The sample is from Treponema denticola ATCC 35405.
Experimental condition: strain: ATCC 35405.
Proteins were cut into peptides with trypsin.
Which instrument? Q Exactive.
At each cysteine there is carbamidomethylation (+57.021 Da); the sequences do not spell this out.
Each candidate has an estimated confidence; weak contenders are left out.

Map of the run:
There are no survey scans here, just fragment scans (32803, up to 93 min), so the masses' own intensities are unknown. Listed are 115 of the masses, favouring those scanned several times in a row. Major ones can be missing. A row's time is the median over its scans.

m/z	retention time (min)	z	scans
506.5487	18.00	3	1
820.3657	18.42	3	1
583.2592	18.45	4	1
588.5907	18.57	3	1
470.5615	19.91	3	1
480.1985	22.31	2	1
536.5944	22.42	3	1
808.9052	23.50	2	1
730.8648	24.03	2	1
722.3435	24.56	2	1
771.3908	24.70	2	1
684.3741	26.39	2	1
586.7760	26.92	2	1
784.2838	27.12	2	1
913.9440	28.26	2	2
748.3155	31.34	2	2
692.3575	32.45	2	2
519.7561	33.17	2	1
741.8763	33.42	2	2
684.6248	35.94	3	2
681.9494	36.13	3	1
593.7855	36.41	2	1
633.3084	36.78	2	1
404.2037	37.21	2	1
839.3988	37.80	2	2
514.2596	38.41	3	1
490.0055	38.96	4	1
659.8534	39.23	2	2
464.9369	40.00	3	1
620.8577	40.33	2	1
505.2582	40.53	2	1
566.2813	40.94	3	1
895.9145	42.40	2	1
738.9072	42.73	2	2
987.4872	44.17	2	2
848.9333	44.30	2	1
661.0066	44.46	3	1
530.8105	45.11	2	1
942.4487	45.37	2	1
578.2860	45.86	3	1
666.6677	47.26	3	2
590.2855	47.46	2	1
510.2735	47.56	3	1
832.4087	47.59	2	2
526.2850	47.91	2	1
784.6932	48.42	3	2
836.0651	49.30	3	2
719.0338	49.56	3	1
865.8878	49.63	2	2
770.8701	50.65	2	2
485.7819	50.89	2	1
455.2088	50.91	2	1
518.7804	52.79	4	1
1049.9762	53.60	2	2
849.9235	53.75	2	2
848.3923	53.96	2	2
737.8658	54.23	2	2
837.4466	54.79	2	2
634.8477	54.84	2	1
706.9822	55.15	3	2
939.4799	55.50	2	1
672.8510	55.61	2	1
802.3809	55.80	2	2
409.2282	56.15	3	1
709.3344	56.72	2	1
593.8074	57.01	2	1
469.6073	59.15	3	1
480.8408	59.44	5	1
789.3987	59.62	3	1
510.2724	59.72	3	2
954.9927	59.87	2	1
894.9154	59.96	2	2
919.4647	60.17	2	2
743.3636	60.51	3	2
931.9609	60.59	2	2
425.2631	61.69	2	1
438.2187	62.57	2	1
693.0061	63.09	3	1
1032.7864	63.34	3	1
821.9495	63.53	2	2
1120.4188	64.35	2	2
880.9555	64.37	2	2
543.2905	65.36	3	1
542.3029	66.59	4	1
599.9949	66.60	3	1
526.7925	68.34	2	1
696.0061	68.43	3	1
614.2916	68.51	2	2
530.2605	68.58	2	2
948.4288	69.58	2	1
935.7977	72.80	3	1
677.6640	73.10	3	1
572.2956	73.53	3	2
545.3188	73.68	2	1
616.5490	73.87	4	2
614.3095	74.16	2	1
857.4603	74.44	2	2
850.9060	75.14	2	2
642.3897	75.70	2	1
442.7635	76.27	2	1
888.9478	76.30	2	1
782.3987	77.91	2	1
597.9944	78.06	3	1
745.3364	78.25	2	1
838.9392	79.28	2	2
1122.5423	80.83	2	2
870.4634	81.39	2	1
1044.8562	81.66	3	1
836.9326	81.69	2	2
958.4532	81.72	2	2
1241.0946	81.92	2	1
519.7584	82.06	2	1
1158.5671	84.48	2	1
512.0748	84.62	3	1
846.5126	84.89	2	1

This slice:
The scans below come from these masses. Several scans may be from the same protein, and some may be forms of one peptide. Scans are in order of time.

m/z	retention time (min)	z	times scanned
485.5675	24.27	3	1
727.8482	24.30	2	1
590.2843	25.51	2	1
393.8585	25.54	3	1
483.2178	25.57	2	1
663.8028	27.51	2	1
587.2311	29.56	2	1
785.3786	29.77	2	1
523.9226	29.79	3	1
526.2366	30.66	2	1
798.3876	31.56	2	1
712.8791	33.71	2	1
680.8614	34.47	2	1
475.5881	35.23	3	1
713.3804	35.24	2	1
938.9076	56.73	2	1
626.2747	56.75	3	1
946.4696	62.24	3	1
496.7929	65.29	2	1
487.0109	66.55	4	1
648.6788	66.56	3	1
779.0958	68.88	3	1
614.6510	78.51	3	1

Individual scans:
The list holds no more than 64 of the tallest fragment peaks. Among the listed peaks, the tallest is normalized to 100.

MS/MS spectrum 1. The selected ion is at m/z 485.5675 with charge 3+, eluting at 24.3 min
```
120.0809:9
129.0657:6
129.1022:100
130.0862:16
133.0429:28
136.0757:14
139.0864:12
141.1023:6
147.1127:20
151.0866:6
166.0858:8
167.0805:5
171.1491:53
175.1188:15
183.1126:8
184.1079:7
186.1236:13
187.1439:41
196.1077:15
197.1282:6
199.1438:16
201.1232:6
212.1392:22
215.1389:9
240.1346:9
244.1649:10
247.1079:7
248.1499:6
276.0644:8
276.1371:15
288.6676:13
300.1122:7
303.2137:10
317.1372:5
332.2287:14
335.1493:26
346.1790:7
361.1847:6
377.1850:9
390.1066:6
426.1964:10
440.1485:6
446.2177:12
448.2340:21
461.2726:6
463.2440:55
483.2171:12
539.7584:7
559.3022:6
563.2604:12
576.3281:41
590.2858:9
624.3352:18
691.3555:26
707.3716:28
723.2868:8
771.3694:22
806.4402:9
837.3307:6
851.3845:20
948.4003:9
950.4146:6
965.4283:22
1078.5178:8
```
First choice: M(+15.99)KTLNCDICRK
Confidence: 99%
From: Uncharacterized protein (TDE_1483, Q73MM5)
Peak annotations: 129.1022 is y(1)-H2O, 130.0862 is y(1)-NH3, 133.0429 is C(cam) immonium, 147.1127 is y(1), 212.1392 is b(2)-CH4SO, 276.1371 is b(2), 288.6676 is y(4)++, 303.2137 is y(2), 346.1790 is y(5)++, 377.1850 is b(3), 390.1066 is int. NCD, 426.1964 is y(6)++, 446.2177 is y(3)-NH3, 463.2440 is y(3), 483.2171 is y(7)++, 539.7584 is y(8)++, 559.3022 is y(4)-NH3, 576.3281 is y(4), 590.2858 is y(9)++, 691.3555 is y(5), 851.3845 is y(6), 948.4003 is y(7)-NH3, 965.4283 is y(7), 1078.5178 is y(8)

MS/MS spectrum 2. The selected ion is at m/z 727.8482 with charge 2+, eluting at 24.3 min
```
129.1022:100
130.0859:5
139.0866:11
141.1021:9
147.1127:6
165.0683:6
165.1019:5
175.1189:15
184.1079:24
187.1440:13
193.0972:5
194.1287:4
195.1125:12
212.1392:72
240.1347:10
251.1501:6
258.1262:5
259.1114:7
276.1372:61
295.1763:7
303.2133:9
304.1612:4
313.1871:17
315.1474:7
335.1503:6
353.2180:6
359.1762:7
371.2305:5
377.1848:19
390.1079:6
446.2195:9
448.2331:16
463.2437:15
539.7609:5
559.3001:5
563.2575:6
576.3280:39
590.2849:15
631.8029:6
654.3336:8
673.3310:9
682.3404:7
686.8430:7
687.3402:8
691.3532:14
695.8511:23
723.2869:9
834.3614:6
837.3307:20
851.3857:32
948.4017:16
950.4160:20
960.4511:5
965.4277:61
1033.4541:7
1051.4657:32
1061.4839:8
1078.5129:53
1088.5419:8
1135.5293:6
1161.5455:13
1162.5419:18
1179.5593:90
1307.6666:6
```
Same neutral mass as scan 1, at another charge and at about the same time. Recurring here: scan 1's y(3), y(4), y(5), y(6), y(7), y(8), y(8)++ and y(9)++.
First choice: M(+15.99)KTLNCDICRK
Confidence: 99%
From: Uncharacterized protein (TDE_1483, Q73MM5)
Peak annotations: 129.1022 is y(1)-H2O, 130.0859 is y(1)-NH3, 147.1127 is y(1), 212.1392 is b(2)-CH4SO, 258.1262 is b(2)-H2O, 259.1114 is b(2)-NH3, 276.1372 is b(2), 303.2133 is y(2), 313.1871 is b(3)-CH4SO, 359.1762 is b(3)-H2O, 377.1848 is b(3), 390.1079 is int. NCD, 446.2195 is y(3)-NH3, 463.2437 is y(3), 539.7609 is y(8)++, 559.3001 is y(4)-NH3, 576.3280 is y(4), 590.2849 is y(9)++, 654.3336 is y(10)++, 691.3532 is y(5), 695.8511 is precursor-CH4SO++, 834.3614 is y(6)-NH3, 851.3857 is y(6), 948.4017 is y(7)-NH3, 965.4277 is y(7), 1061.4839 is y(8)-NH3, 1078.5129 is y(8), 1161.5455 is y(9)-H2O, 1162.5419 is y(9)-NH3, 1179.5593 is y(9)

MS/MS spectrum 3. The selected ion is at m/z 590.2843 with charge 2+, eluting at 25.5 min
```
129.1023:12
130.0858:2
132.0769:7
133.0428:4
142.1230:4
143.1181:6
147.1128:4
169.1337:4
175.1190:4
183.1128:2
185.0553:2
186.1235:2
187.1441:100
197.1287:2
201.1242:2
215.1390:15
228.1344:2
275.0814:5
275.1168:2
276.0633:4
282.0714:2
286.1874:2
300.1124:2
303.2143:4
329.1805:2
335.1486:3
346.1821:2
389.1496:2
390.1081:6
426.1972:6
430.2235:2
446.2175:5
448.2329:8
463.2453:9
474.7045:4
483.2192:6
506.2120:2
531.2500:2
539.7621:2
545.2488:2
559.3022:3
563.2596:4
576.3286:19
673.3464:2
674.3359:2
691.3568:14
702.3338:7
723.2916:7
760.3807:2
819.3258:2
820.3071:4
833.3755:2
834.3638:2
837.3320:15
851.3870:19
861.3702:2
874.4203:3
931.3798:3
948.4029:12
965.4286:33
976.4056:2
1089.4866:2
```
Against scan 1, the neutral mass is about 275.13 Da lighter. Shared peaks include scan 1's y(4), y(5), y(5)++, y(6), y(6)++, y(7), y(7)++ and y(8)++.
First choice: TLNCDICRK
Confidence: 99%
From: Uncharacterized protein (TDE_1483, Q73MM5)
Peak annotations: 129.1023 is y(1)-H2O, 130.0858 is y(1)-NH3, 133.0428 is C(cam) immonium, 147.1128 is y(1), 187.1441 is a(2), 197.1287 is b(2)-H2O, 215.1390 is b(2), 228.1344 is int. LN, 275.0814 is int. NC, 276.0633 is int. CD, 286.1874 is y(2)-NH3, 303.2143 is y(2), 329.1805 is b(3), 346.1821 is y(5)++, 389.1496 is int. CDI, 390.1081 is int. NCD, 426.1972 is y(6)++, 430.2235 is int. ICR, 446.2175 is y(3)-NH3, 463.2453 is y(3), 474.7045 is y(7)-NH3++, 483.2192 is y(7)++, 531.2500 is y(8)-NH3++, 539.7621 is y(8)++, 545.2488 is int. DICR, 559.3022 is y(4)-NH3, 576.3286 is y(4), 673.3464 is y(5)-H2O, 674.3359 is y(5)-NH3, 691.3568 is y(5), 833.3755 is y(6)-H2O, 834.3638 is y(6)-NH3, 851.3870 is y(6), 948.4029 is y(7)-NH3, 965.4286 is y(7)

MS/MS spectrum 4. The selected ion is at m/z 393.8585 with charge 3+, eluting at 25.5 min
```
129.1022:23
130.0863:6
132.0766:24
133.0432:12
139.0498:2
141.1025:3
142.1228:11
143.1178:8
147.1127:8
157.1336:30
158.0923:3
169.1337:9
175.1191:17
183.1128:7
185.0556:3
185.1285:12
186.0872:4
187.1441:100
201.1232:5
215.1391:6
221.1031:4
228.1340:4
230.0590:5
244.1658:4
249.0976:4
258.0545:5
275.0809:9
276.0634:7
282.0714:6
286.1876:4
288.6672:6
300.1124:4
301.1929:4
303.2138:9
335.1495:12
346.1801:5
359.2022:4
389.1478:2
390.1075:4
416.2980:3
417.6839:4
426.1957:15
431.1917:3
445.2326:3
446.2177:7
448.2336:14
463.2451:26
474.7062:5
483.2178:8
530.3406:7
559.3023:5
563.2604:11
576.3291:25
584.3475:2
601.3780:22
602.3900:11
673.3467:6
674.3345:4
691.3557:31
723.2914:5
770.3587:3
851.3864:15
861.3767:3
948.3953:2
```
Same neutral mass as scan 3, at another charge and at about the same time. Recurring here: scan 3's y(2), y(3), y(4), y(5), y(5)++, y(6), y(6)++ and y(7)++.
First choice: TLNCDICRK
Confidence: 99%
From: Uncharacterized protein (TDE_1483, Q73MM5)
Peak annotations: 129.1022 is y(1)-H2O, 130.0863 is y(1)-NH3, 133.0432 is C(cam) immonium, 147.1127 is y(1), 187.1441 is a(2), 215.1391 is b(2), 228.1340 is int. LN, 275.0809 is int. NC, 276.0634 is int. CD, 286.1876 is y(2)-NH3, 288.6672 is y(4)++, 303.2138 is y(2), 346.1801 is y(5)++, 389.1478 is int. CDI, 390.1075 is int. NCD, 417.6839 is y(6)-NH3++, 426.1957 is y(6)++, 445.2326 is y(3)-H2O, 446.2177 is y(3)-NH3, 463.2451 is y(3), 474.7062 is y(7)-NH3++, 483.2178 is y(7)++, 559.3023 is y(4)-NH3, 576.3291 is y(4), 673.3467 is y(5)-H2O, 674.3345 is y(5)-NH3, 691.3557 is y(5), 851.3864 is y(6), 948.3953 is y(7)-NH3

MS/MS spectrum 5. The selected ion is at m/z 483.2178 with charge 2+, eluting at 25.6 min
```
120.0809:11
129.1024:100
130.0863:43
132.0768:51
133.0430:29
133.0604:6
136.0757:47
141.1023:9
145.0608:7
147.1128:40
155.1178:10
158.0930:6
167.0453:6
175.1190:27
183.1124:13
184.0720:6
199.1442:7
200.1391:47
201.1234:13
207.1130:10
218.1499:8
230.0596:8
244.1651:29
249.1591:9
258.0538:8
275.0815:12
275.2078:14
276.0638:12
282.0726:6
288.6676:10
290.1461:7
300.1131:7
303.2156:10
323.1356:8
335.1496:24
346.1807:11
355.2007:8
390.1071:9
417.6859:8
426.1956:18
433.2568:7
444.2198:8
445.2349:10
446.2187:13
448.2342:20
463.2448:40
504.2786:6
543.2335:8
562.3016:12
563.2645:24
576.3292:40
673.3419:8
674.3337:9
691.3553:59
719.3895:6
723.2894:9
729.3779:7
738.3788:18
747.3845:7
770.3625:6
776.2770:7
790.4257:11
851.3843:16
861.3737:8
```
Compared with scan 4, this peptide measures about 214.13 Da lighter. The peaks in common include that scan's y(2), y(3), y(4), y(4)++, y(5), y(5)++, y(6) and y(6)++.
First choice: NCDICRK
Confidence: 99%
From: Uncharacterized protein (TDE_1483, Q73MM5)
Peak annotations: 129.1024 is y(1)-H2O, 130.0863 is y(1)-NH3, 133.0430 is C(cam) immonium, 147.1128 is y(1), 258.0538 is b(2)-NH3, 275.0815 is b(2), 288.6676 is y(4)++, 303.2156 is y(2), 346.1807 is y(5)++, 390.1071 is b(3), 417.6859 is y(6)-NH3++, 426.1956 is y(6)++, 445.2349 is y(3)-H2O, 446.2187 is y(3)-NH3, 463.2448 is y(3), 576.3292 is y(4), 673.3419 is y(5)-H2O, 674.3337 is y(5)-NH3, 691.3553 is y(5), 851.3843 is y(6)

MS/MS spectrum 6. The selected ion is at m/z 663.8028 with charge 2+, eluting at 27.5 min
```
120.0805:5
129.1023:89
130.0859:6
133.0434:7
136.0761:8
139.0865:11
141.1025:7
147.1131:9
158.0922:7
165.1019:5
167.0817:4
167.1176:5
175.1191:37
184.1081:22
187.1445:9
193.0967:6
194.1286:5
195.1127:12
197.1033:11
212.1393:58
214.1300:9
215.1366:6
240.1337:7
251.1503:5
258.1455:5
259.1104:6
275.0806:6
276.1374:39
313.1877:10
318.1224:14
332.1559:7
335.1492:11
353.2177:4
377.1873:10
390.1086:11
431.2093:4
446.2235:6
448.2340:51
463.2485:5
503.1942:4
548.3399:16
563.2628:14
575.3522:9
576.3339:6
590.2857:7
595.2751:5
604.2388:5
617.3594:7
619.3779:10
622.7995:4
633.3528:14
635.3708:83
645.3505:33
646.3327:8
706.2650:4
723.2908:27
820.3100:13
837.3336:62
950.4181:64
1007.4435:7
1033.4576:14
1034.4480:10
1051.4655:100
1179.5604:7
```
Relative to scan 1, this peptide measures about 128.09 Da lighter. Recurring here: scan 1's b(2) and b(3). Shifted by that mass: scan 1's y(2) to 175.1191 (y(1) here), y(3) to 335.1492 (y(2) here), y(4) to 448.2340 (y(3) here), y(5) to 563.2628 (y(4) here), y(6) to 723.2908 (y(5) here).
First choice: M(+15.99)KTLNCDICR
Confidence: 99%
From: Uncharacterized protein (TDE_1483, Q73MM5)
Peak annotations: 133.0434 is C(cam) immonium, 158.0922 is y(1)-NH3, 175.1191 is y(1), 212.1393 is b(2)-CH4SO, 259.1104 is b(2)-NH3, 275.0806 is int. NC, 276.1374 is b(2), 313.1877 is b(3)-CH4SO, 318.1224 is y(2)-NH3, 335.1492 is y(2), 377.1873 is b(3), 390.1086 is int. NCD, 431.2093 is y(3)-NH3, 448.2340 is y(3), 503.1942 is int. LNCD, 563.2628 is y(4), 590.2857 is y(9)++, 706.2650 is y(5)-NH3, 723.2908 is y(5), 820.3100 is y(6)-NH3, 837.3336 is y(6), 950.4181 is y(7), 1033.4576 is y(8)-H2O, 1034.4480 is y(8)-NH3, 1051.4655 is y(8), 1179.5604 is y(9)

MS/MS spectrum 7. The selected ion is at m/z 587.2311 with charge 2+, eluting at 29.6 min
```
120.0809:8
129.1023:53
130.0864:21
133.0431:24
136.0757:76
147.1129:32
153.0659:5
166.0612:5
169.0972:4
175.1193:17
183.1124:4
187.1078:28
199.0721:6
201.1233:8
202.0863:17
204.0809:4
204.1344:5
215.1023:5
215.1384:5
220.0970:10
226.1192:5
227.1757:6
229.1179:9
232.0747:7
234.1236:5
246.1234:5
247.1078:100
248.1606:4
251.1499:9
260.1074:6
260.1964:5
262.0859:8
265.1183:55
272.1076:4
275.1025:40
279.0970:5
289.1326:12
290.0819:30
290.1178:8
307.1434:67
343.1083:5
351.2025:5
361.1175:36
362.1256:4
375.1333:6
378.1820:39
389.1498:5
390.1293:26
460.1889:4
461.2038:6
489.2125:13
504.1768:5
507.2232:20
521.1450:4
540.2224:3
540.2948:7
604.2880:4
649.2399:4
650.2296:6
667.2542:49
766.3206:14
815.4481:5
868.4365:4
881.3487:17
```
First choice: EYDVCEACK
Confidence: 99%
From: Uncharacterized protein (TDE_1483, Q73MM5)
Peak annotations: 129.1023 is y(1)-H2O, 130.0864 is y(1)-NH3, 133.0431 is C(cam) immonium, 136.0757 is Y immonium, 147.1129 is y(1), 187.1078 is int. DV-CO, 204.0809 is int. AC-CO, 215.1023 is int. DV, 232.0747 is int. AC, 260.1074 is int. VC, 262.0859 is int. CE-CO, 265.1183 is a(2), 275.1025 is b(2)-H2O, 279.0970 is int. YD, 289.1326 is y(2)-H2O, 290.0819 is int. CE, 290.1178 is y(2)-NH3, 307.1434 is y(2), 343.1083 is int. CEA-H2O, 361.1175 is int. CEA, 375.1333 is int. DVC, 378.1820 is y(3), 389.1498 is int. VCE, 390.1293 is b(3)-H2O, 460.1889 is int. VCEA, 489.2125 is y(4)-H2O, 504.1768 is int. DVCE, 507.2232 is y(4), 521.1450 is int. CEAC, 650.2296 is y(5)-NH3, 667.2542 is y(5), 766.3206 is y(6), 881.3487 is y(7)

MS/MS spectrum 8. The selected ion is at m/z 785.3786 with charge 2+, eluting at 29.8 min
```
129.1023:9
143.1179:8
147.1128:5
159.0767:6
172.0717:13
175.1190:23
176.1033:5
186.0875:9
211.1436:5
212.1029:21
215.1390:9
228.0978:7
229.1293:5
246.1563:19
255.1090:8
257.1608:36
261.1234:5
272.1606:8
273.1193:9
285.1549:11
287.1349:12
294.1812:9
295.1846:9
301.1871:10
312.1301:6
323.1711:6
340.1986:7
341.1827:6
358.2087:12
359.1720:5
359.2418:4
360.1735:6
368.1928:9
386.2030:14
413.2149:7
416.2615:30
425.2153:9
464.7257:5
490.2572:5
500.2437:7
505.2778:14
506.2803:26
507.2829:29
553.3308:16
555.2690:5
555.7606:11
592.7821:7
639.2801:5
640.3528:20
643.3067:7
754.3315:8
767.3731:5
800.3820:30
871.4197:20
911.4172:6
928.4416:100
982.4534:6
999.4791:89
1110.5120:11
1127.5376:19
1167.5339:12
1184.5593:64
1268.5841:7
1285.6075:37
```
First choice: GGGLTGQAGACSHGIAR
Confidence: 99%
From: Small ribosomal subunit protein uS9 (rpsI, Q73PE6)
Peak annotations: 159.0767 is int. TG, 172.0717 is b(3), 175.1190 is y(1), 186.0875 is int. GQ, 215.1390 is int. LT, 229.1293 is y(2)-NH3, 246.1563 is y(2), 257.1608 is a(4), 272.1606 is int. GLT, 285.1549 is b(4), 287.1349 is int. TGQ, 358.2087 is a(5), 359.2418 is y(3), 368.1928 is b(5)-H2O, 386.2030 is b(5), 416.2615 is y(4), 425.2153 is b(6)-H2O, 464.7257 is y(9)++, 500.2437 is y(10)++, 555.2690 is y(11)-H2O++, 555.7606 is y(11)-NH3++, 592.7821 is y(12)++, 640.3528 is y(6), 643.3067 is y(13)++, 800.3820 is y(7), 871.4197 is y(8), 911.4172 is y(9)-NH3, 928.4416 is y(9), 982.4534 is y(10)-NH3, 999.4791 is y(10), 1110.5120 is y(11)-NH3, 1127.5376 is y(11), 1167.5339 is y(12)-NH3, 1184.5593 is y(12), 1268.5841 is y(13)-NH3, 1285.6075 is y(13)

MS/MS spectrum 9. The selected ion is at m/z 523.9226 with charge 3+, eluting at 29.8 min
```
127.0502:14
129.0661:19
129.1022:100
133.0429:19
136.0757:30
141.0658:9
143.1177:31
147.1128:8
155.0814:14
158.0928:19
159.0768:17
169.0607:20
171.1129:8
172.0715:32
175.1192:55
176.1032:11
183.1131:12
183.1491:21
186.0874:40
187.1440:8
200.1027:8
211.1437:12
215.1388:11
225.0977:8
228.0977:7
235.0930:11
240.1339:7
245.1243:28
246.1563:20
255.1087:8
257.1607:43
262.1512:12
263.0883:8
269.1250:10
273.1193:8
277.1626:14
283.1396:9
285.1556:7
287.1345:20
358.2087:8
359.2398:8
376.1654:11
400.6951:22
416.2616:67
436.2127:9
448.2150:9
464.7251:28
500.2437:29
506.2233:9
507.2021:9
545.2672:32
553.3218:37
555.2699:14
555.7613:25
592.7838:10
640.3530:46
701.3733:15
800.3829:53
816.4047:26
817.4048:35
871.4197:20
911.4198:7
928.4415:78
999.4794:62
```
Same neutral mass as scan 8, at another charge and at about the same time. Recurring here: scan 8's y(6), y(7), y(8), y(9), y(9)++, y(10), y(10)++ and y(12)++.
First choice: GGGLTGQAGACSHGIAR
Confidence: 99%
From: Small ribosomal subunit protein uS9 (rpsI, Q73PE6)
Peak annotations: 129.0661 is int. AG, 133.0429 is C(cam) immonium, 141.0658 is int. TG-H2O, 143.1177 is int. GL-CO, 158.0928 is y(1)-NH3, 159.0768 is int. TG, 171.1129 is int. GL, 172.0715 is b(3), 175.1192 is y(1), 186.0874 is int. GQ, 187.1440 is int. LT-CO, 200.1027 is int. QA, 215.1388 is int. LT, 225.0977 is int. SH, 246.1563 is y(2), 257.1607 is a(4), 269.1250 is int. TGQ-H2O, 277.1626 is y(5)++, 285.1556 is b(4), 287.1345 is int. TGQ, 359.2398 is y(3), 400.6951 is y(7)++, 416.2616 is y(4), 436.2127 is y(8)++, 464.7251 is y(9)++, 500.2437 is y(10)++, 553.3218 is y(5), 555.2699 is y(11)-H2O++, 555.7613 is y(11)-NH3++, 592.7838 is y(12)++, 640.3530 is y(6), 800.3829 is y(7), 871.4197 is y(8), 911.4198 is y(9)-NH3, 928.4415 is y(9), 999.4794 is y(10)

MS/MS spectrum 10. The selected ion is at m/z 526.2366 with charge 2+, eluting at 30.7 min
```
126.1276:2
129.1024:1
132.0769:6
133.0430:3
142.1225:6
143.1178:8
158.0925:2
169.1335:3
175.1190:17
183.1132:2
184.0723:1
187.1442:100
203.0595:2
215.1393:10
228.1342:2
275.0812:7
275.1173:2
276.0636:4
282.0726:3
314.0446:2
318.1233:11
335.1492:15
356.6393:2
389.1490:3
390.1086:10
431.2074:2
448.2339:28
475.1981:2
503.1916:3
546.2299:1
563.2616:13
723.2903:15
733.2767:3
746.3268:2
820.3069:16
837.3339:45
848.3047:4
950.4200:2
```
Against scan 4, this peptide measures about 128.10 Da lighter. Shared peaks include that scan's b(2). Shifted by that mass: scan 4's y(2) to 175.1190 (y(1) here), y(3) to 335.1492 (y(2) here), y(4) to 448.2339 (y(3) here), y(5) to 563.2616 (y(4) here), y(6) to 723.2903 (y(5) here).
First choice: TLNCDICR
Confidence: 99%
From: Uncharacterized protein (TDE_1483, Q73MM5)
Peak annotations: 133.0430 is C(cam) immonium, 158.0925 is y(1)-NH3, 175.1190 is y(1), 187.1442 is a(2), 215.1393 is b(2), 228.1342 is int. LN, 275.0812 is int. NC, 276.0636 is int. CD, 318.1233 is y(2)-NH3, 335.1492 is y(2), 389.1490 is int. CDI, 390.1086 is int. NCD, 431.2074 is y(3)-NH3, 448.2339 is y(3), 503.1916 is int. LNCD, 546.2299 is y(4)-NH3, 563.2616 is y(4), 723.2903 is y(5), 820.3069 is y(6)-NH3, 837.3339 is y(6), 950.4200 is y(7)

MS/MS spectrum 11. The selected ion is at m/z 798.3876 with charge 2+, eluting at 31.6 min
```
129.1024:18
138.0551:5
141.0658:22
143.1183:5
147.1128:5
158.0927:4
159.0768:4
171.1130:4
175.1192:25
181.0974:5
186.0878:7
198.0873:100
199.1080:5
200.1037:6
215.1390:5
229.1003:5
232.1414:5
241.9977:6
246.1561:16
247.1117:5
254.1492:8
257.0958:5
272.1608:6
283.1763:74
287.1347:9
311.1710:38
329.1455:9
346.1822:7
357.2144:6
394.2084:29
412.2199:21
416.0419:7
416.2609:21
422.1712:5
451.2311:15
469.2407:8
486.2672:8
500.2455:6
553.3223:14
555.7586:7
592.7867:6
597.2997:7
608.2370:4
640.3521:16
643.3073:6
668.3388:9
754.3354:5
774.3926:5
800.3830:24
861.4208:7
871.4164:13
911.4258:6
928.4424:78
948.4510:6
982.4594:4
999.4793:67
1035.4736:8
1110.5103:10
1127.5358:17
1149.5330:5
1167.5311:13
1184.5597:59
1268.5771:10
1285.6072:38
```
Compared with scan 9, this peptide measures about 26.01 Da heavier. Recurring here: that scan's y(5), y(6), y(7), y(8), y(9), y(10), y(10)++ and y(12)++. Moved by the same mass: scan 9's b(3) to 198.0873, b(4) to 311.1710.
First choice: (+26.02)-GGGLTGQAGACSHGIAR
Confidence: 90%
From: Small ribosomal subunit protein uS9 (rpsI, Q73PE6)
Peak annotations: 141.0658 is b(2), 143.1183 is int. GL-CO, 158.0927 is y(1)-NH3, 159.0768 is int. TG, 171.1130 is int. GL, 175.1192 is y(1), 186.0878 is int. GQ, 198.0873 is b(3), 200.1037 is int. QA, 215.1390 is int. LT, 246.1561 is y(2), 254.1492 is int. GLT-H2O, 272.1608 is int. GLT, 283.1763 is a(4), 287.1347 is int. TGQ, 311.1710 is b(4), 394.2084 is b(5)-H2O, 412.2199 is b(5), 416.2609 is y(4), 451.2311 is b(6)-H2O, 469.2407 is b(6), 500.2455 is y(10)++, 553.3223 is y(5), 555.7586 is y(11)-NH3++, 592.7867 is y(12)++, 597.2997 is b(7), 640.3521 is y(6), 643.3073 is y(13)++, 668.3388 is b(8), 800.3830 is y(7), 871.4164 is y(8), 928.4424 is y(9), 982.4594 is y(10)-NH3, 999.4793 is y(10), 1110.5103 is y(11)-NH3, 1127.5358 is y(11), 1167.5311 is y(12)-NH3, 1184.5597 is y(12), 1268.5771 is y(13)-NH3, 1285.6072 is y(13)

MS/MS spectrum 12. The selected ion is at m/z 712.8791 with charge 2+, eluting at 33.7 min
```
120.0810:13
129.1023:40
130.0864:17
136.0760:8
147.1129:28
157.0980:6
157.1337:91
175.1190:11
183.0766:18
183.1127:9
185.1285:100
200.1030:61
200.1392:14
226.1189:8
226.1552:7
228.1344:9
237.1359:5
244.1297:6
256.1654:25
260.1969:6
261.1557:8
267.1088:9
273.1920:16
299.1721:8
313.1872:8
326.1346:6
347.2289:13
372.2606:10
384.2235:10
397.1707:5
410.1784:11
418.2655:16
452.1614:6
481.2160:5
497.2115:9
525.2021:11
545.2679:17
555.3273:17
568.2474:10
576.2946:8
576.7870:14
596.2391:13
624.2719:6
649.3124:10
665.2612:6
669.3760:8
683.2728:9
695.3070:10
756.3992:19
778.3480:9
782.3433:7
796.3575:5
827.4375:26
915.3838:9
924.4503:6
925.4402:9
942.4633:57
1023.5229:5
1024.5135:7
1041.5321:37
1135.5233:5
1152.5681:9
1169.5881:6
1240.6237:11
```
First choice: ALAQVDASNHASLK
Confidence: 99%
From: Small ribosomal subunit protein uS9 (rpsI, Q73PE6)
Peak annotations: 129.1023 is y(1)-H2O, 130.0864 is y(1)-NH3, 147.1129 is y(1), 157.1337 is a(2), 185.1285 is b(2), 200.1030 is int. AQ, 200.1392 is int. QV-CO, 228.1344 is int. QV, 256.1654 is b(3), 260.1969 is y(2), 299.1721 is int. AQV, 313.1872 is int. LAQ, 347.2289 is y(3), 384.2235 is b(4), 410.1784 is int. ASNH, 418.2655 is y(4), 555.3273 is y(5), 576.2946 is y(11)-H2O++, 576.7870 is y(11)-NH3++, 827.4375 is y(8), 924.4503 is y(9)-H2O, 925.4402 is y(9)-NH3, 942.4633 is y(9), 1023.5229 is y(10)-H2O, 1024.5135 is y(10)-NH3, 1041.5321 is y(10), 1152.5681 is y(11)-NH3, 1169.5881 is y(11), 1240.6237 is y(12)

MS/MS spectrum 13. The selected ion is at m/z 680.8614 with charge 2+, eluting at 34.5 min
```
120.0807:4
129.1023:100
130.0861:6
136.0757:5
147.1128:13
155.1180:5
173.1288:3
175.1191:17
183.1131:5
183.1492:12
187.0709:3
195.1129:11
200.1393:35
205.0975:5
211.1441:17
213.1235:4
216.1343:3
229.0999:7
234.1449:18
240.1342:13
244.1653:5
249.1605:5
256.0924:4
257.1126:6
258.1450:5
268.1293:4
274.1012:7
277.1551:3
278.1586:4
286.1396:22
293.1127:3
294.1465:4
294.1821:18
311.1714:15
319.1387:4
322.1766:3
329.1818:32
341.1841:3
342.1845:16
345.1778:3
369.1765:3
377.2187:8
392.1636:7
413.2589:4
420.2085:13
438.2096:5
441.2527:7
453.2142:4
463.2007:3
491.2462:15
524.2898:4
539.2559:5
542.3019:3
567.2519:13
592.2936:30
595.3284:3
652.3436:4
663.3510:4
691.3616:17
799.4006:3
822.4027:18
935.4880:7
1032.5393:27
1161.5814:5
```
First choice: AKEPLMVTAGESK
Confidence: 99%
From: Small ribosomal subunit protein uS9 (rpsI, Q73PE6)
Peak annotations: 129.1023 is y(1)-H2O, 130.0861 is y(1)-NH3, 147.1128 is y(1), 183.1131 is b(2)-NH3, 200.1393 is b(2), 216.1343 is y(2)-H2O, 234.1449 is y(2), 256.0924 is int. GES-H2O, 274.1012 is int. GES, 311.1714 is b(3)-H2O, 329.1818 is b(3), 342.1845 is int. PLM, 345.1778 is y(3)-H2O, 420.2085 is y(4), 441.2527 is int. PLMV, 491.2462 is y(5), 542.3019 is int. PLMVT, 592.2936 is y(6), 652.3436 is b(6)-H2O, 691.3616 is y(7), 822.4027 is y(8), 935.4880 is y(9), 1032.5393 is y(10), 1161.5814 is y(11)

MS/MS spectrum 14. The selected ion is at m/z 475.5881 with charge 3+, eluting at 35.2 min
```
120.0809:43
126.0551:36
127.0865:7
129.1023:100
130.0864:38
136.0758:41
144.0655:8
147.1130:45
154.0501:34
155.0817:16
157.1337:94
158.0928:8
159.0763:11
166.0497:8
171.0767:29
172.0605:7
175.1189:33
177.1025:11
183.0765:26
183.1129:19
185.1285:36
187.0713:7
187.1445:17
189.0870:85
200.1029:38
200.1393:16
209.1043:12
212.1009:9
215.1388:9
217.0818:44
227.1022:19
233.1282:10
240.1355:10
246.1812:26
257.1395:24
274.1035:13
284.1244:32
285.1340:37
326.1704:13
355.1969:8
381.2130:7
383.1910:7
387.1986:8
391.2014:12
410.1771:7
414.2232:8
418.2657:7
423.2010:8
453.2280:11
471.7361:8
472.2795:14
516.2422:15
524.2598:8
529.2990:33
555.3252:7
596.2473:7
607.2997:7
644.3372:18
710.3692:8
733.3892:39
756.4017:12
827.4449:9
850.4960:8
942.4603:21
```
Same neutral mass as scan 12, in a different charge state, but 2 min later. Recurring here: that scan's b(2), y(1), y(4), y(5), y(8) and y(9).
First choice: ALAQVDASNHASLK
Confidence: 99%
From: Small ribosomal subunit protein uS9 (rpsI, Q73PE6)
Peak annotations: 129.1023 is y(1)-H2O, 130.0864 is y(1)-NH3, 147.1130 is y(1), 157.1337 is a(2), 185.1285 is b(2), 274.1035 is int. DAS, 410.1771 is int. ASNH, 414.2232 is y(8)++, 418.2657 is y(4), 471.7361 is y(9)++, 555.3252 is y(5), 827.4449 is y(8), 942.4603 is y(9)

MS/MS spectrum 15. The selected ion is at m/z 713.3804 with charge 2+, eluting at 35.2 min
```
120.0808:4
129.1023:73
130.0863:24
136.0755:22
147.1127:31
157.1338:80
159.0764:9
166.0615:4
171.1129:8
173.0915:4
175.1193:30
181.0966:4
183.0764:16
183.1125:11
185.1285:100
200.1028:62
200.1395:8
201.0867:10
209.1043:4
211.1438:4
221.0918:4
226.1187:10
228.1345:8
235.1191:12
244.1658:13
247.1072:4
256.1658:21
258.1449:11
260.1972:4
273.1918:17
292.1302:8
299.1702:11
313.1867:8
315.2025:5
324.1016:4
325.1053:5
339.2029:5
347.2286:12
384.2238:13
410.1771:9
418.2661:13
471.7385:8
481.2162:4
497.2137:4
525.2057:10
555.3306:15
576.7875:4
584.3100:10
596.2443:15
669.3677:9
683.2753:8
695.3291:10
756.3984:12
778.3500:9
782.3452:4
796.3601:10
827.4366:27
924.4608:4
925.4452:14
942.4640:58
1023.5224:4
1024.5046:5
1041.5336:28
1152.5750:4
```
First choice: ALAQVDASNHASLK isolated at M+1
Confidence: 99%
From: Small ribosomal subunit protein uS9 (rpsI, Q73PE6)
Peak annotations: 129.1023 is y(1)-H2O, 130.0863 is y(1)-NH3, 147.1127 is y(1), 157.1338 is a(2), 159.0764 is int. AS, 185.1285 is b(2), 200.1028 is int. AQ, 200.1395 is int. QV-CO, 209.1043 is int. HA, 228.1345 is int. QV, 256.1658 is b(3), 260.1972 is y(2), 299.1702 is int. AQV, 313.1867 is int. LAQ, 347.2286 is y(3), 384.2238 is b(4), 410.1771 is int. ASNH, 418.2661 is y(4), 471.7385 is y(9)++, 555.3306 is y(5), 576.7875 is y(11)-NH3++, 827.4366 is y(8), 924.4608 is y(9)-H2O, 925.4452 is y(9)-NH3, 942.4640 is y(9), 1023.5224 is y(10)-H2O, 1024.5046 is y(10)-NH3, 1041.5336 is y(10), 1152.5750 is y(11)-NH3

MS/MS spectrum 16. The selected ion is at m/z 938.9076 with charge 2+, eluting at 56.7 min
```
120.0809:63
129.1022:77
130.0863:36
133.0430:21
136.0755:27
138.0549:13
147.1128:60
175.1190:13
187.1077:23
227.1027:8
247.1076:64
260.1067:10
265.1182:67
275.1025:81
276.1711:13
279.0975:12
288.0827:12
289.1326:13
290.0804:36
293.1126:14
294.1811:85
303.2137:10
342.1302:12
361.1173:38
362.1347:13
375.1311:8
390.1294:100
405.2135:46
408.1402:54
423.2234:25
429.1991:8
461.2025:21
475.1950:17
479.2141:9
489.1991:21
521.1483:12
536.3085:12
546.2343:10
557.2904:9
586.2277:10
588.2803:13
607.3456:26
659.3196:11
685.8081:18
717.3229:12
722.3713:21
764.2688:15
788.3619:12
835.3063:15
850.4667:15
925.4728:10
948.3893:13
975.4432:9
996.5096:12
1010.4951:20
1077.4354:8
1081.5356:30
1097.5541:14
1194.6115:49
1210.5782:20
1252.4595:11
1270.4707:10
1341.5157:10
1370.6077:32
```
Against scan 7, this peptide measures about 703.35 Da heavier. Recurring here: that scan's y(1). Moved by the same mass: scan 7's y(2) to 1010.4951 (y(8) here), y(3) to 1081.5356 (y(9) here), y(4) to 1210.5782 (y(10) here), y(5) to 1370.6077 (y(11) here).
First choice: EYDVCEACKDAIEFK
Confidence: 99%
From: Uncharacterized protein (TDE_1483, Q73MM5)
Peak annotations: 120.0809 is F immonium, 129.1022 is y(1)-H2O, 130.0863 is y(1)-NH3, 133.0430 is C(cam) immonium, 136.0755 is Y immonium, 147.1128 is y(1), 260.1067 is int. VC, 265.1182 is a(2), 275.1025 is b(2)-H2O, 276.1711 is y(2)-H2O, 279.0975 is int. YD, 289.1326 is int. CK, 290.0804 is int. CE, 293.1126 is b(2), 294.1811 is y(2), 361.1173 is int. CEA, 375.1311 is int. DVC, 390.1294 is b(3)-H2O, 405.2135 is y(3)-H2O, 408.1402 is b(3), 423.2234 is y(3), 429.1991 is int. DAIE, 475.1950 is int. ACKD, 489.1991 is b(4)-H2O, 521.1483 is int. CEAC, 536.3085 is y(4), 607.3456 is y(5), 685.8081 is y(11)++, 722.3713 is y(6), 850.4667 is y(7), 1010.4951 is y(8), 1081.5356 is y(9), 1210.5782 is y(10), 1252.4595 is b(10)-H2O, 1270.4707 is b(10), 1341.5157 is b(11), 1370.6077 is y(11)

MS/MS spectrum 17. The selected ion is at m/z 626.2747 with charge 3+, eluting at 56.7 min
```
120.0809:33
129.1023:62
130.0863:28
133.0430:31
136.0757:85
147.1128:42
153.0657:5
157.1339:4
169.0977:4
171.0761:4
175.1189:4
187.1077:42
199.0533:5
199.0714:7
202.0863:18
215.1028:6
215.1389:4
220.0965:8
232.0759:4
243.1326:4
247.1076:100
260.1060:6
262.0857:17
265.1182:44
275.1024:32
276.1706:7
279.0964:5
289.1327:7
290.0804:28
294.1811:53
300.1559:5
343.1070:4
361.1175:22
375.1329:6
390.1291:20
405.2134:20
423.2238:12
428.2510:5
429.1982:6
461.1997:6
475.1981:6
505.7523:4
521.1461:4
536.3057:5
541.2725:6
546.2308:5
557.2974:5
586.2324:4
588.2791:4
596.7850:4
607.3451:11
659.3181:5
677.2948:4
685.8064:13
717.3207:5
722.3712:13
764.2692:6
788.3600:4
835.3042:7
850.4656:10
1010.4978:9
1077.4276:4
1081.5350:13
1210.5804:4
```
Same neutral mass as scan 16, in a different charge state and at about the same time. Recurring here: scan 16's y(4), y(5), y(6), y(7), y(8), y(9), y(10) and y(11)++.
First choice: EYDVCEACKDAIEFK
Confidence: 99%
From: Uncharacterized protein (TDE_1483, Q73MM5)
Peak annotations: 120.0809 is F immonium, 129.1023 is y(1)-H2O, 130.0863 is y(1)-NH3, 133.0430 is C(cam) immonium, 136.0757 is Y immonium, 147.1128 is y(1), 187.1077 is int. DV-CO, 215.1028 is int. DV, 215.1389 is int. IE-CO, 232.0759 is int. AC, 243.1326 is int. IE, 260.1060 is int. VC, 262.0857 is int. CE-CO, 265.1182 is a(2), 275.1024 is b(2)-H2O, 276.1706 is y(2)-H2O, 279.0964 is int. YD, 289.1327 is int. CK, 290.0804 is int. CE, 294.1811 is y(2), 300.1559 is int. DAI, 343.1070 is int. CEA-H2O, 361.1175 is int. CEA, 375.1329 is int. DVC, 390.1291 is b(3)-H2O, 405.2134 is y(3)-H2O, 423.2238 is y(3), 428.2510 is int. KDAI, 429.1982 is int. DAIE, 475.1981 is int. ACKD, 505.7523 is y(8)++, 521.1461 is int. CEAC, 536.3057 is y(4), 541.2725 is y(9)++, 596.7850 is y(10)-H2O++, 607.3451 is y(5), 677.2948 is y(11)-NH3++, 685.8064 is y(11)++, 722.3712 is y(6), 850.4656 is y(7), 1010.4978 is y(8), 1081.5350 is y(9), 1210.5804 is y(10)

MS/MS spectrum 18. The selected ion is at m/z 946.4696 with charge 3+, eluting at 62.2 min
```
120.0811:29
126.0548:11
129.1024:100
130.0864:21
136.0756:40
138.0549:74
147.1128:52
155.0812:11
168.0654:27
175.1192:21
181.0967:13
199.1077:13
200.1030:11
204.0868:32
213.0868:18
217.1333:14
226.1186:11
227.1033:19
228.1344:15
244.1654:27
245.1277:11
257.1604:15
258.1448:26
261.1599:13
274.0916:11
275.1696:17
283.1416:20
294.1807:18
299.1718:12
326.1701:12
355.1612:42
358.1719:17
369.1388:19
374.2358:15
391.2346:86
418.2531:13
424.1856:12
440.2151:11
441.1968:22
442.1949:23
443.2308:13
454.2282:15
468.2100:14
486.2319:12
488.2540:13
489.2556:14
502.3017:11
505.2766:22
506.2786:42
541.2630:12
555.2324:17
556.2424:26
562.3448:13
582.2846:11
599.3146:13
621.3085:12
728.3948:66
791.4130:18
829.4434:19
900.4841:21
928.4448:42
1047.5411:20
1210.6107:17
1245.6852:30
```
First choice: DGKGQLTVNDKDINEYFATPEQVQK
Confidence: 99%
From: Small ribosomal subunit protein uS9 (rpsI, Q73PE6)
Peak annotations: 120.0811 is F immonium, 129.1024 is y(1)-H2O, 130.0864 is y(1)-NH3, 136.0756 is Y immonium, 147.1128 is y(1), 257.1604 is y(2)-H2O, 258.1448 is y(2)-NH3, 275.1696 is y(2), 283.1416 is b(3)-H2O, 299.1718 is int. GQL, 355.1612 is int. PEQ, 358.1719 is b(4), 374.2358 is y(3), 454.2282 is int. PEQV, 486.2319 is b(5), 502.3017 is y(4), 582.2846 is b(6)-NH3, 599.3146 is b(6), 728.3948 is y(6), 829.4434 is y(7), 900.4841 is y(8), 1047.5411 is y(9), 1210.6107 is y(10)

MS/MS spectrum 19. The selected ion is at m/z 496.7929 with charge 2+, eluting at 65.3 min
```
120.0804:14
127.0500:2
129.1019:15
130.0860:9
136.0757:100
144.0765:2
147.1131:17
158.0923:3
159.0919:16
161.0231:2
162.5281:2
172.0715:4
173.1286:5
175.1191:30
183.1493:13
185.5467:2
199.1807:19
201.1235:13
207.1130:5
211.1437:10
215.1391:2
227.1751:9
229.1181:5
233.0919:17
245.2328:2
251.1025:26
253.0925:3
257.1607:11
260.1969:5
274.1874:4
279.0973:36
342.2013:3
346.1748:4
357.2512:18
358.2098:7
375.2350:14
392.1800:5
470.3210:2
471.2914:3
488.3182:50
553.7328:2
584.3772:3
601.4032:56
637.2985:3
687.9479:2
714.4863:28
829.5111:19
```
First choice: YDIIITVR
Confidence: 99%
From: Small ribosomal subunit protein uS9 (rpsI, Q73PE6)
Peak annotations: 136.0757 is Y immonium, 158.0923 is y(1)-NH3, 173.1286 is int. TV-CO, 175.1191 is y(1), 199.1807 is int. II-CO, 201.1235 is int. TV, 215.1391 is int. IT, 227.1751 is int. II, 229.1181 is int. DI, 251.1025 is a(2), 257.1607 is y(2)-NH3, 274.1874 is y(2), 279.0973 is b(2), 342.2013 is int. DII, 358.2098 is y(3)-NH3, 375.2350 is y(3), 392.1800 is b(3), 471.2914 is y(4)-NH3, 488.3182 is y(4), 584.3772 is y(5)-NH3, 601.4032 is y(5), 714.4863 is y(6), 829.5111 is y(7)

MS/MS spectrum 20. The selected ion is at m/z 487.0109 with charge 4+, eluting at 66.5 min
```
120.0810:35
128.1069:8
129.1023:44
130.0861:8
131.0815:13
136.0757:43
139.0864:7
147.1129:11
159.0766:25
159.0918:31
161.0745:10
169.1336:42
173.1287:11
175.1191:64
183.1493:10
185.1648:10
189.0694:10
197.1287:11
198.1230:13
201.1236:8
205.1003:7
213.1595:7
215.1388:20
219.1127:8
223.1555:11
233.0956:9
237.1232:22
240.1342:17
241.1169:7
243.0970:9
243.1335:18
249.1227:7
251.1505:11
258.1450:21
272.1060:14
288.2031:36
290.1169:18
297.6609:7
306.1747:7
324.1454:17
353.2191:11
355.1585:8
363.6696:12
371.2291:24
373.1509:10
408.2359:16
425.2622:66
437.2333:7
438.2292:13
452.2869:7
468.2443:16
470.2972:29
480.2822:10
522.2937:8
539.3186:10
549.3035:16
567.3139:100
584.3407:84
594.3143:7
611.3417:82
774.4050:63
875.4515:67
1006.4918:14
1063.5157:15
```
First choice: KELVNPVTGMTYWHIR isolated at M+1
Confidence: 99%
From: Uncharacterized protein (TDE_1483, Q73MM5)
Peak annotations: 131.0815 is int. TG-CO, 136.0757 is Y immonium, 159.0766 is int. TG, 159.0918 is W immonium, 161.0745 is int. GM-CO, 169.1336 is int. PV-CO, 173.1287 is int. VT-CO, 175.1191 is y(1), 185.1648 is int. LV-CO, 189.0694 is int. GM, 197.1287 is int. PV, 201.1236 is int. VT, 205.1003 is int. MT-CO, 213.1595 is int. LV, 215.1388 is int. EL-CO, 223.1555 is int. HI-CO, 233.0956 is int. MT, 240.1342 is b(2)-H2O, 241.1169 is b(2)-NH3, 243.1335 is int. EL, 251.1505 is int. HI, 258.1450 is b(2), 272.1060 is int. TGM-H2O, 288.2031 is y(2), 290.1169 is int. TGM, 297.6609 is y(4)-NH3++, 306.1747 is y(4)++, 324.1454 is int. WH, 353.2191 is b(3)-H2O, 371.2291 is b(3), 408.2359 is y(3)-NH3, 425.2622 is y(3), 437.2333 is int. WHI, 438.2292 is y(6)++, 452.2869 is b(4)-H2O, 470.2972 is b(4), 567.3139 is b(5)-NH3, 584.3407 is b(5), 594.3143 is y(4)-NH3, 611.3417 is y(4), 774.4050 is y(5), 875.4515 is y(6), 1006.4918 is y(7), 1063.5157 is y(8)

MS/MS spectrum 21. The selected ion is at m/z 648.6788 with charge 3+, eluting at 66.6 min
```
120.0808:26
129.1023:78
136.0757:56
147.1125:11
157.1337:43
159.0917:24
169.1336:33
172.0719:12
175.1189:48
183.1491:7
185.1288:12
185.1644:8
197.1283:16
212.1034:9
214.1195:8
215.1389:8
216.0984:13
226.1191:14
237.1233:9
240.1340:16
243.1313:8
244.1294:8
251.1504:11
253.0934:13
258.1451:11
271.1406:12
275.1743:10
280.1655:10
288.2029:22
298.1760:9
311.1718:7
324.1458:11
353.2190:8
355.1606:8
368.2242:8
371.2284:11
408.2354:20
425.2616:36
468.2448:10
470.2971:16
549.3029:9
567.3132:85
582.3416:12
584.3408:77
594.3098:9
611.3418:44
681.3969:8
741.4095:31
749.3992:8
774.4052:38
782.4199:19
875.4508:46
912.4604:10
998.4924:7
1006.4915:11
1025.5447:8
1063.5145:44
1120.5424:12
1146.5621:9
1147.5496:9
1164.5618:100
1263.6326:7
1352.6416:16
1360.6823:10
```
First choice: KELVNPVTGMTYWHIR
Confidence: 99%
From: Uncharacterized protein (TDE_1483, Q73MM5)
Peak annotations: 136.0757 is Y immonium, 159.0917 is W immonium, 169.1336 is int. PV-CO, 175.1189 is y(1), 197.1283 is int. PV, 212.1034 is int. NP, 214.1195 is int. VN, 240.1340 is b(2)-H2O, 251.1504 is int. HI, 258.1451 is b(2), 280.1655 is int. PVT-H2O, 288.2029 is y(2), 298.1760 is int. PVT, 311.1718 is int. VNP, 324.1458 is int. WH, 353.2190 is b(3)-H2O, 371.2284 is b(3), 408.2354 is y(3)-NH3, 425.2616 is y(3), 470.2971 is b(4), 567.3132 is b(5)-NH3, 584.3408 is b(5), 594.3098 is y(4)-NH3, 611.3418 is y(4), 681.3969 is b(6), 774.4052 is y(5), 875.4508 is y(6), 1006.4915 is y(7), 1063.5145 is y(8), 1164.5618 is y(9), 1263.6326 is y(10), 1360.6823 is y(11)

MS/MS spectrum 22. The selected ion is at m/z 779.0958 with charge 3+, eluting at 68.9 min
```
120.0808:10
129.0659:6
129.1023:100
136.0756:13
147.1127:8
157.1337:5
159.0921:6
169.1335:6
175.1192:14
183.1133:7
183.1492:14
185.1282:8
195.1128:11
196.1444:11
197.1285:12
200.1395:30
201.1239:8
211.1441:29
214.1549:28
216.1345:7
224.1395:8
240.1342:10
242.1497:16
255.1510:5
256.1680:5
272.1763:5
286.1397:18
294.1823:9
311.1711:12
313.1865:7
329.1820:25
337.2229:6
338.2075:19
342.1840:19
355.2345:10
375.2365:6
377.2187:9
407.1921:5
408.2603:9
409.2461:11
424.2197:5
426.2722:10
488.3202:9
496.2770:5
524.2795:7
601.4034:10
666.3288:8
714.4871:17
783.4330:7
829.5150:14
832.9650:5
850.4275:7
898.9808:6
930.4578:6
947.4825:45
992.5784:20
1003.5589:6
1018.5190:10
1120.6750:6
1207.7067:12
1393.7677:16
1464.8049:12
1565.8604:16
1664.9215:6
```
First choice: AKEPLMVTAGESKYDIIITVR isolated at M+1
Confidence: 99%
From: Small ribosomal subunit protein uS9 (rpsI, Q73PE6)
Peak annotations: 136.0756 is Y immonium, 175.1192 is y(1), 183.1133 is b(2)-NH3, 200.1395 is b(2), 311.1711 is b(3)-H2O, 329.1820 is b(3), 342.1840 is int. PLM, 375.2365 is y(3), 407.1921 is int. KYD, 488.3202 is y(4), 601.4034 is y(5), 714.4871 is y(6), 783.4330 is y(14)++, 829.5150 is y(7), 832.9650 is y(15)++, 992.5784 is y(8), 1003.5589 is y(18)++, 1120.6750 is y(9), 1207.7067 is y(10), 1393.7677 is y(12), 1464.8049 is y(13), 1565.8604 is y(14), 1664.9215 is y(15)

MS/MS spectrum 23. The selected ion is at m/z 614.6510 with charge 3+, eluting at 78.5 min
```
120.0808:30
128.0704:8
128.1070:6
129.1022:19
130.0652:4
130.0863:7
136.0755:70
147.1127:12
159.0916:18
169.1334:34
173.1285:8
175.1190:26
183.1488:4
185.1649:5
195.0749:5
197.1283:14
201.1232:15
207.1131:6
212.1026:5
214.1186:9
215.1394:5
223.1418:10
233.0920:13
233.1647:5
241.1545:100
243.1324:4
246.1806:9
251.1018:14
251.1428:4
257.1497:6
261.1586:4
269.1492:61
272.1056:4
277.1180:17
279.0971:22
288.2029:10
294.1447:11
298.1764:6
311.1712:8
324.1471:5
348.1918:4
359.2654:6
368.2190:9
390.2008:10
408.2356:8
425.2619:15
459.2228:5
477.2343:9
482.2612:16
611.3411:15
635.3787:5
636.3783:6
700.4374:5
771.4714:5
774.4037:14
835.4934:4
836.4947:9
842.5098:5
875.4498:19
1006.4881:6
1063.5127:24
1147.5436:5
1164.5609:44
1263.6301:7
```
Compared with scan 21, the neutral mass is about 102.08 Da lighter. Shared peaks include that scan's y(3), y(4), y(5), y(6), y(7), y(8), y(9) and y(10). Moved by the same mass: that scan's b(3) to 269.1492 (b(2) here), b(4) to 368.2190 (b(3) here), b(5) to 482.2612 (b(4) here).
First choice: (+26.02)-ELVNPVTGMTYWHIR
Confidence: 85%
From: Uncharacterized protein (TDE_1483, Q73MM5)
Peak annotations: 128.0704 is a(1), 136.0755 is Y immonium, 159.0916 is W immonium, 169.1334 is int. PV-CO, 173.1285 is int. VT-CO, 175.1190 is y(1), 197.1283 is int. PV, 201.1232 is int. VT, 212.1026 is int. NP, 214.1186 is int. VN, 241.1545 is a(2), 269.1492 is b(2), 288.2029 is y(2), 298.1764 is int. PVT, 311.1712 is int. VNP, 324.1471 is int. WH, 368.2190 is b(3), 408.2356 is y(3)-NH3, 425.2619 is y(3), 482.2612 is b(4), 611.3411 is y(4), 774.4037 is y(5), 875.4498 is y(6), 1006.4881 is y(7), 1063.5127 is y(8), 1147.5436 is y(9)-NH3, 1164.5609 is y(9), 1263.6301 is y(10)

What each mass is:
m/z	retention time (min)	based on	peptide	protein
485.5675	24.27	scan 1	M(+15.99)KTLNCDICRK	Uncharacterized protein (Q73MM5)
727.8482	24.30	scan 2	M(+15.99)KTLNCDICRK	Uncharacterized protein (Q73MM5)
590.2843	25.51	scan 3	TLNCDICRK	Uncharacterized protein (Q73MM5)
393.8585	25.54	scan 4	TLNCDICRK	Uncharacterized protein (Q73MM5)
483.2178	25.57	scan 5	NCDICRK	Uncharacterized protein (Q73MM5)
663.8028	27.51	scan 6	M(+15.99)KTLNCDICR	Uncharacterized protein (Q73MM5)
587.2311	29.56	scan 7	EYDVCEACK	Uncharacterized protein (Q73MM5)
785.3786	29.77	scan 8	GGGLTGQAGACSHGIAR	rpsI
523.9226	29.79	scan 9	GGGLTGQAGACSHGIAR	rpsI
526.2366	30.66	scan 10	TLNCDICR	Uncharacterized protein (Q73MM5)
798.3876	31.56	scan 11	(+26.02)-GGGLTGQAGACSHGIAR	rpsI
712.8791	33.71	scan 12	ALAQVDASNHASLK	rpsI
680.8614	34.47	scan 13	AKEPLMVTAGESK	rpsI
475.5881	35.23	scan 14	ALAQVDASNHASLK	rpsI
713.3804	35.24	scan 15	ALAQVDASNHASLK isolated at M+1	rpsI
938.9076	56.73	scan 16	EYDVCEACKDAIEFK	Uncharacterized protein (Q73MM5)
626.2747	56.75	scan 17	EYDVCEACKDAIEFK	Uncharacterized protein (Q73MM5)
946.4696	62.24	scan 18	DGKGQLTVNDKDINEYFATPEQVQK	rpsI
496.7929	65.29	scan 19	YDIIITVR	rpsI
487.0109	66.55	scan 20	KELVNPVTGMTYWHIR isolated at M+1	Uncharacterized protein (Q73MM5)
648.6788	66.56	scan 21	KELVNPVTGMTYWHIR	Uncharacterized protein (Q73MM5)
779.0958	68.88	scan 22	AKEPLMVTAGESKYDIIITVR isolated at M+1	rpsI
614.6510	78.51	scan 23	(+26.02)-ELVNPVTGMTYWHIR	Uncharacterized protein (Q73MM5)

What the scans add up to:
- Scans 1, 2, 3, 4, 5, 6, 7, 10, 16, 17, 20, 21 and 23: 9 peptides of Uncharacterized protein (TDE_1483, Q73MM5). These scans cover residues 1-41 of its 74 residues.
- Scans 8, 9, 11, 12, 13, 14, 15, 18, 19 and 22: 6 peptides of Small ribosomal subunit protein uS9 (rpsI, Q73PE6). These scans cover residues 17-93 of its 124 residues.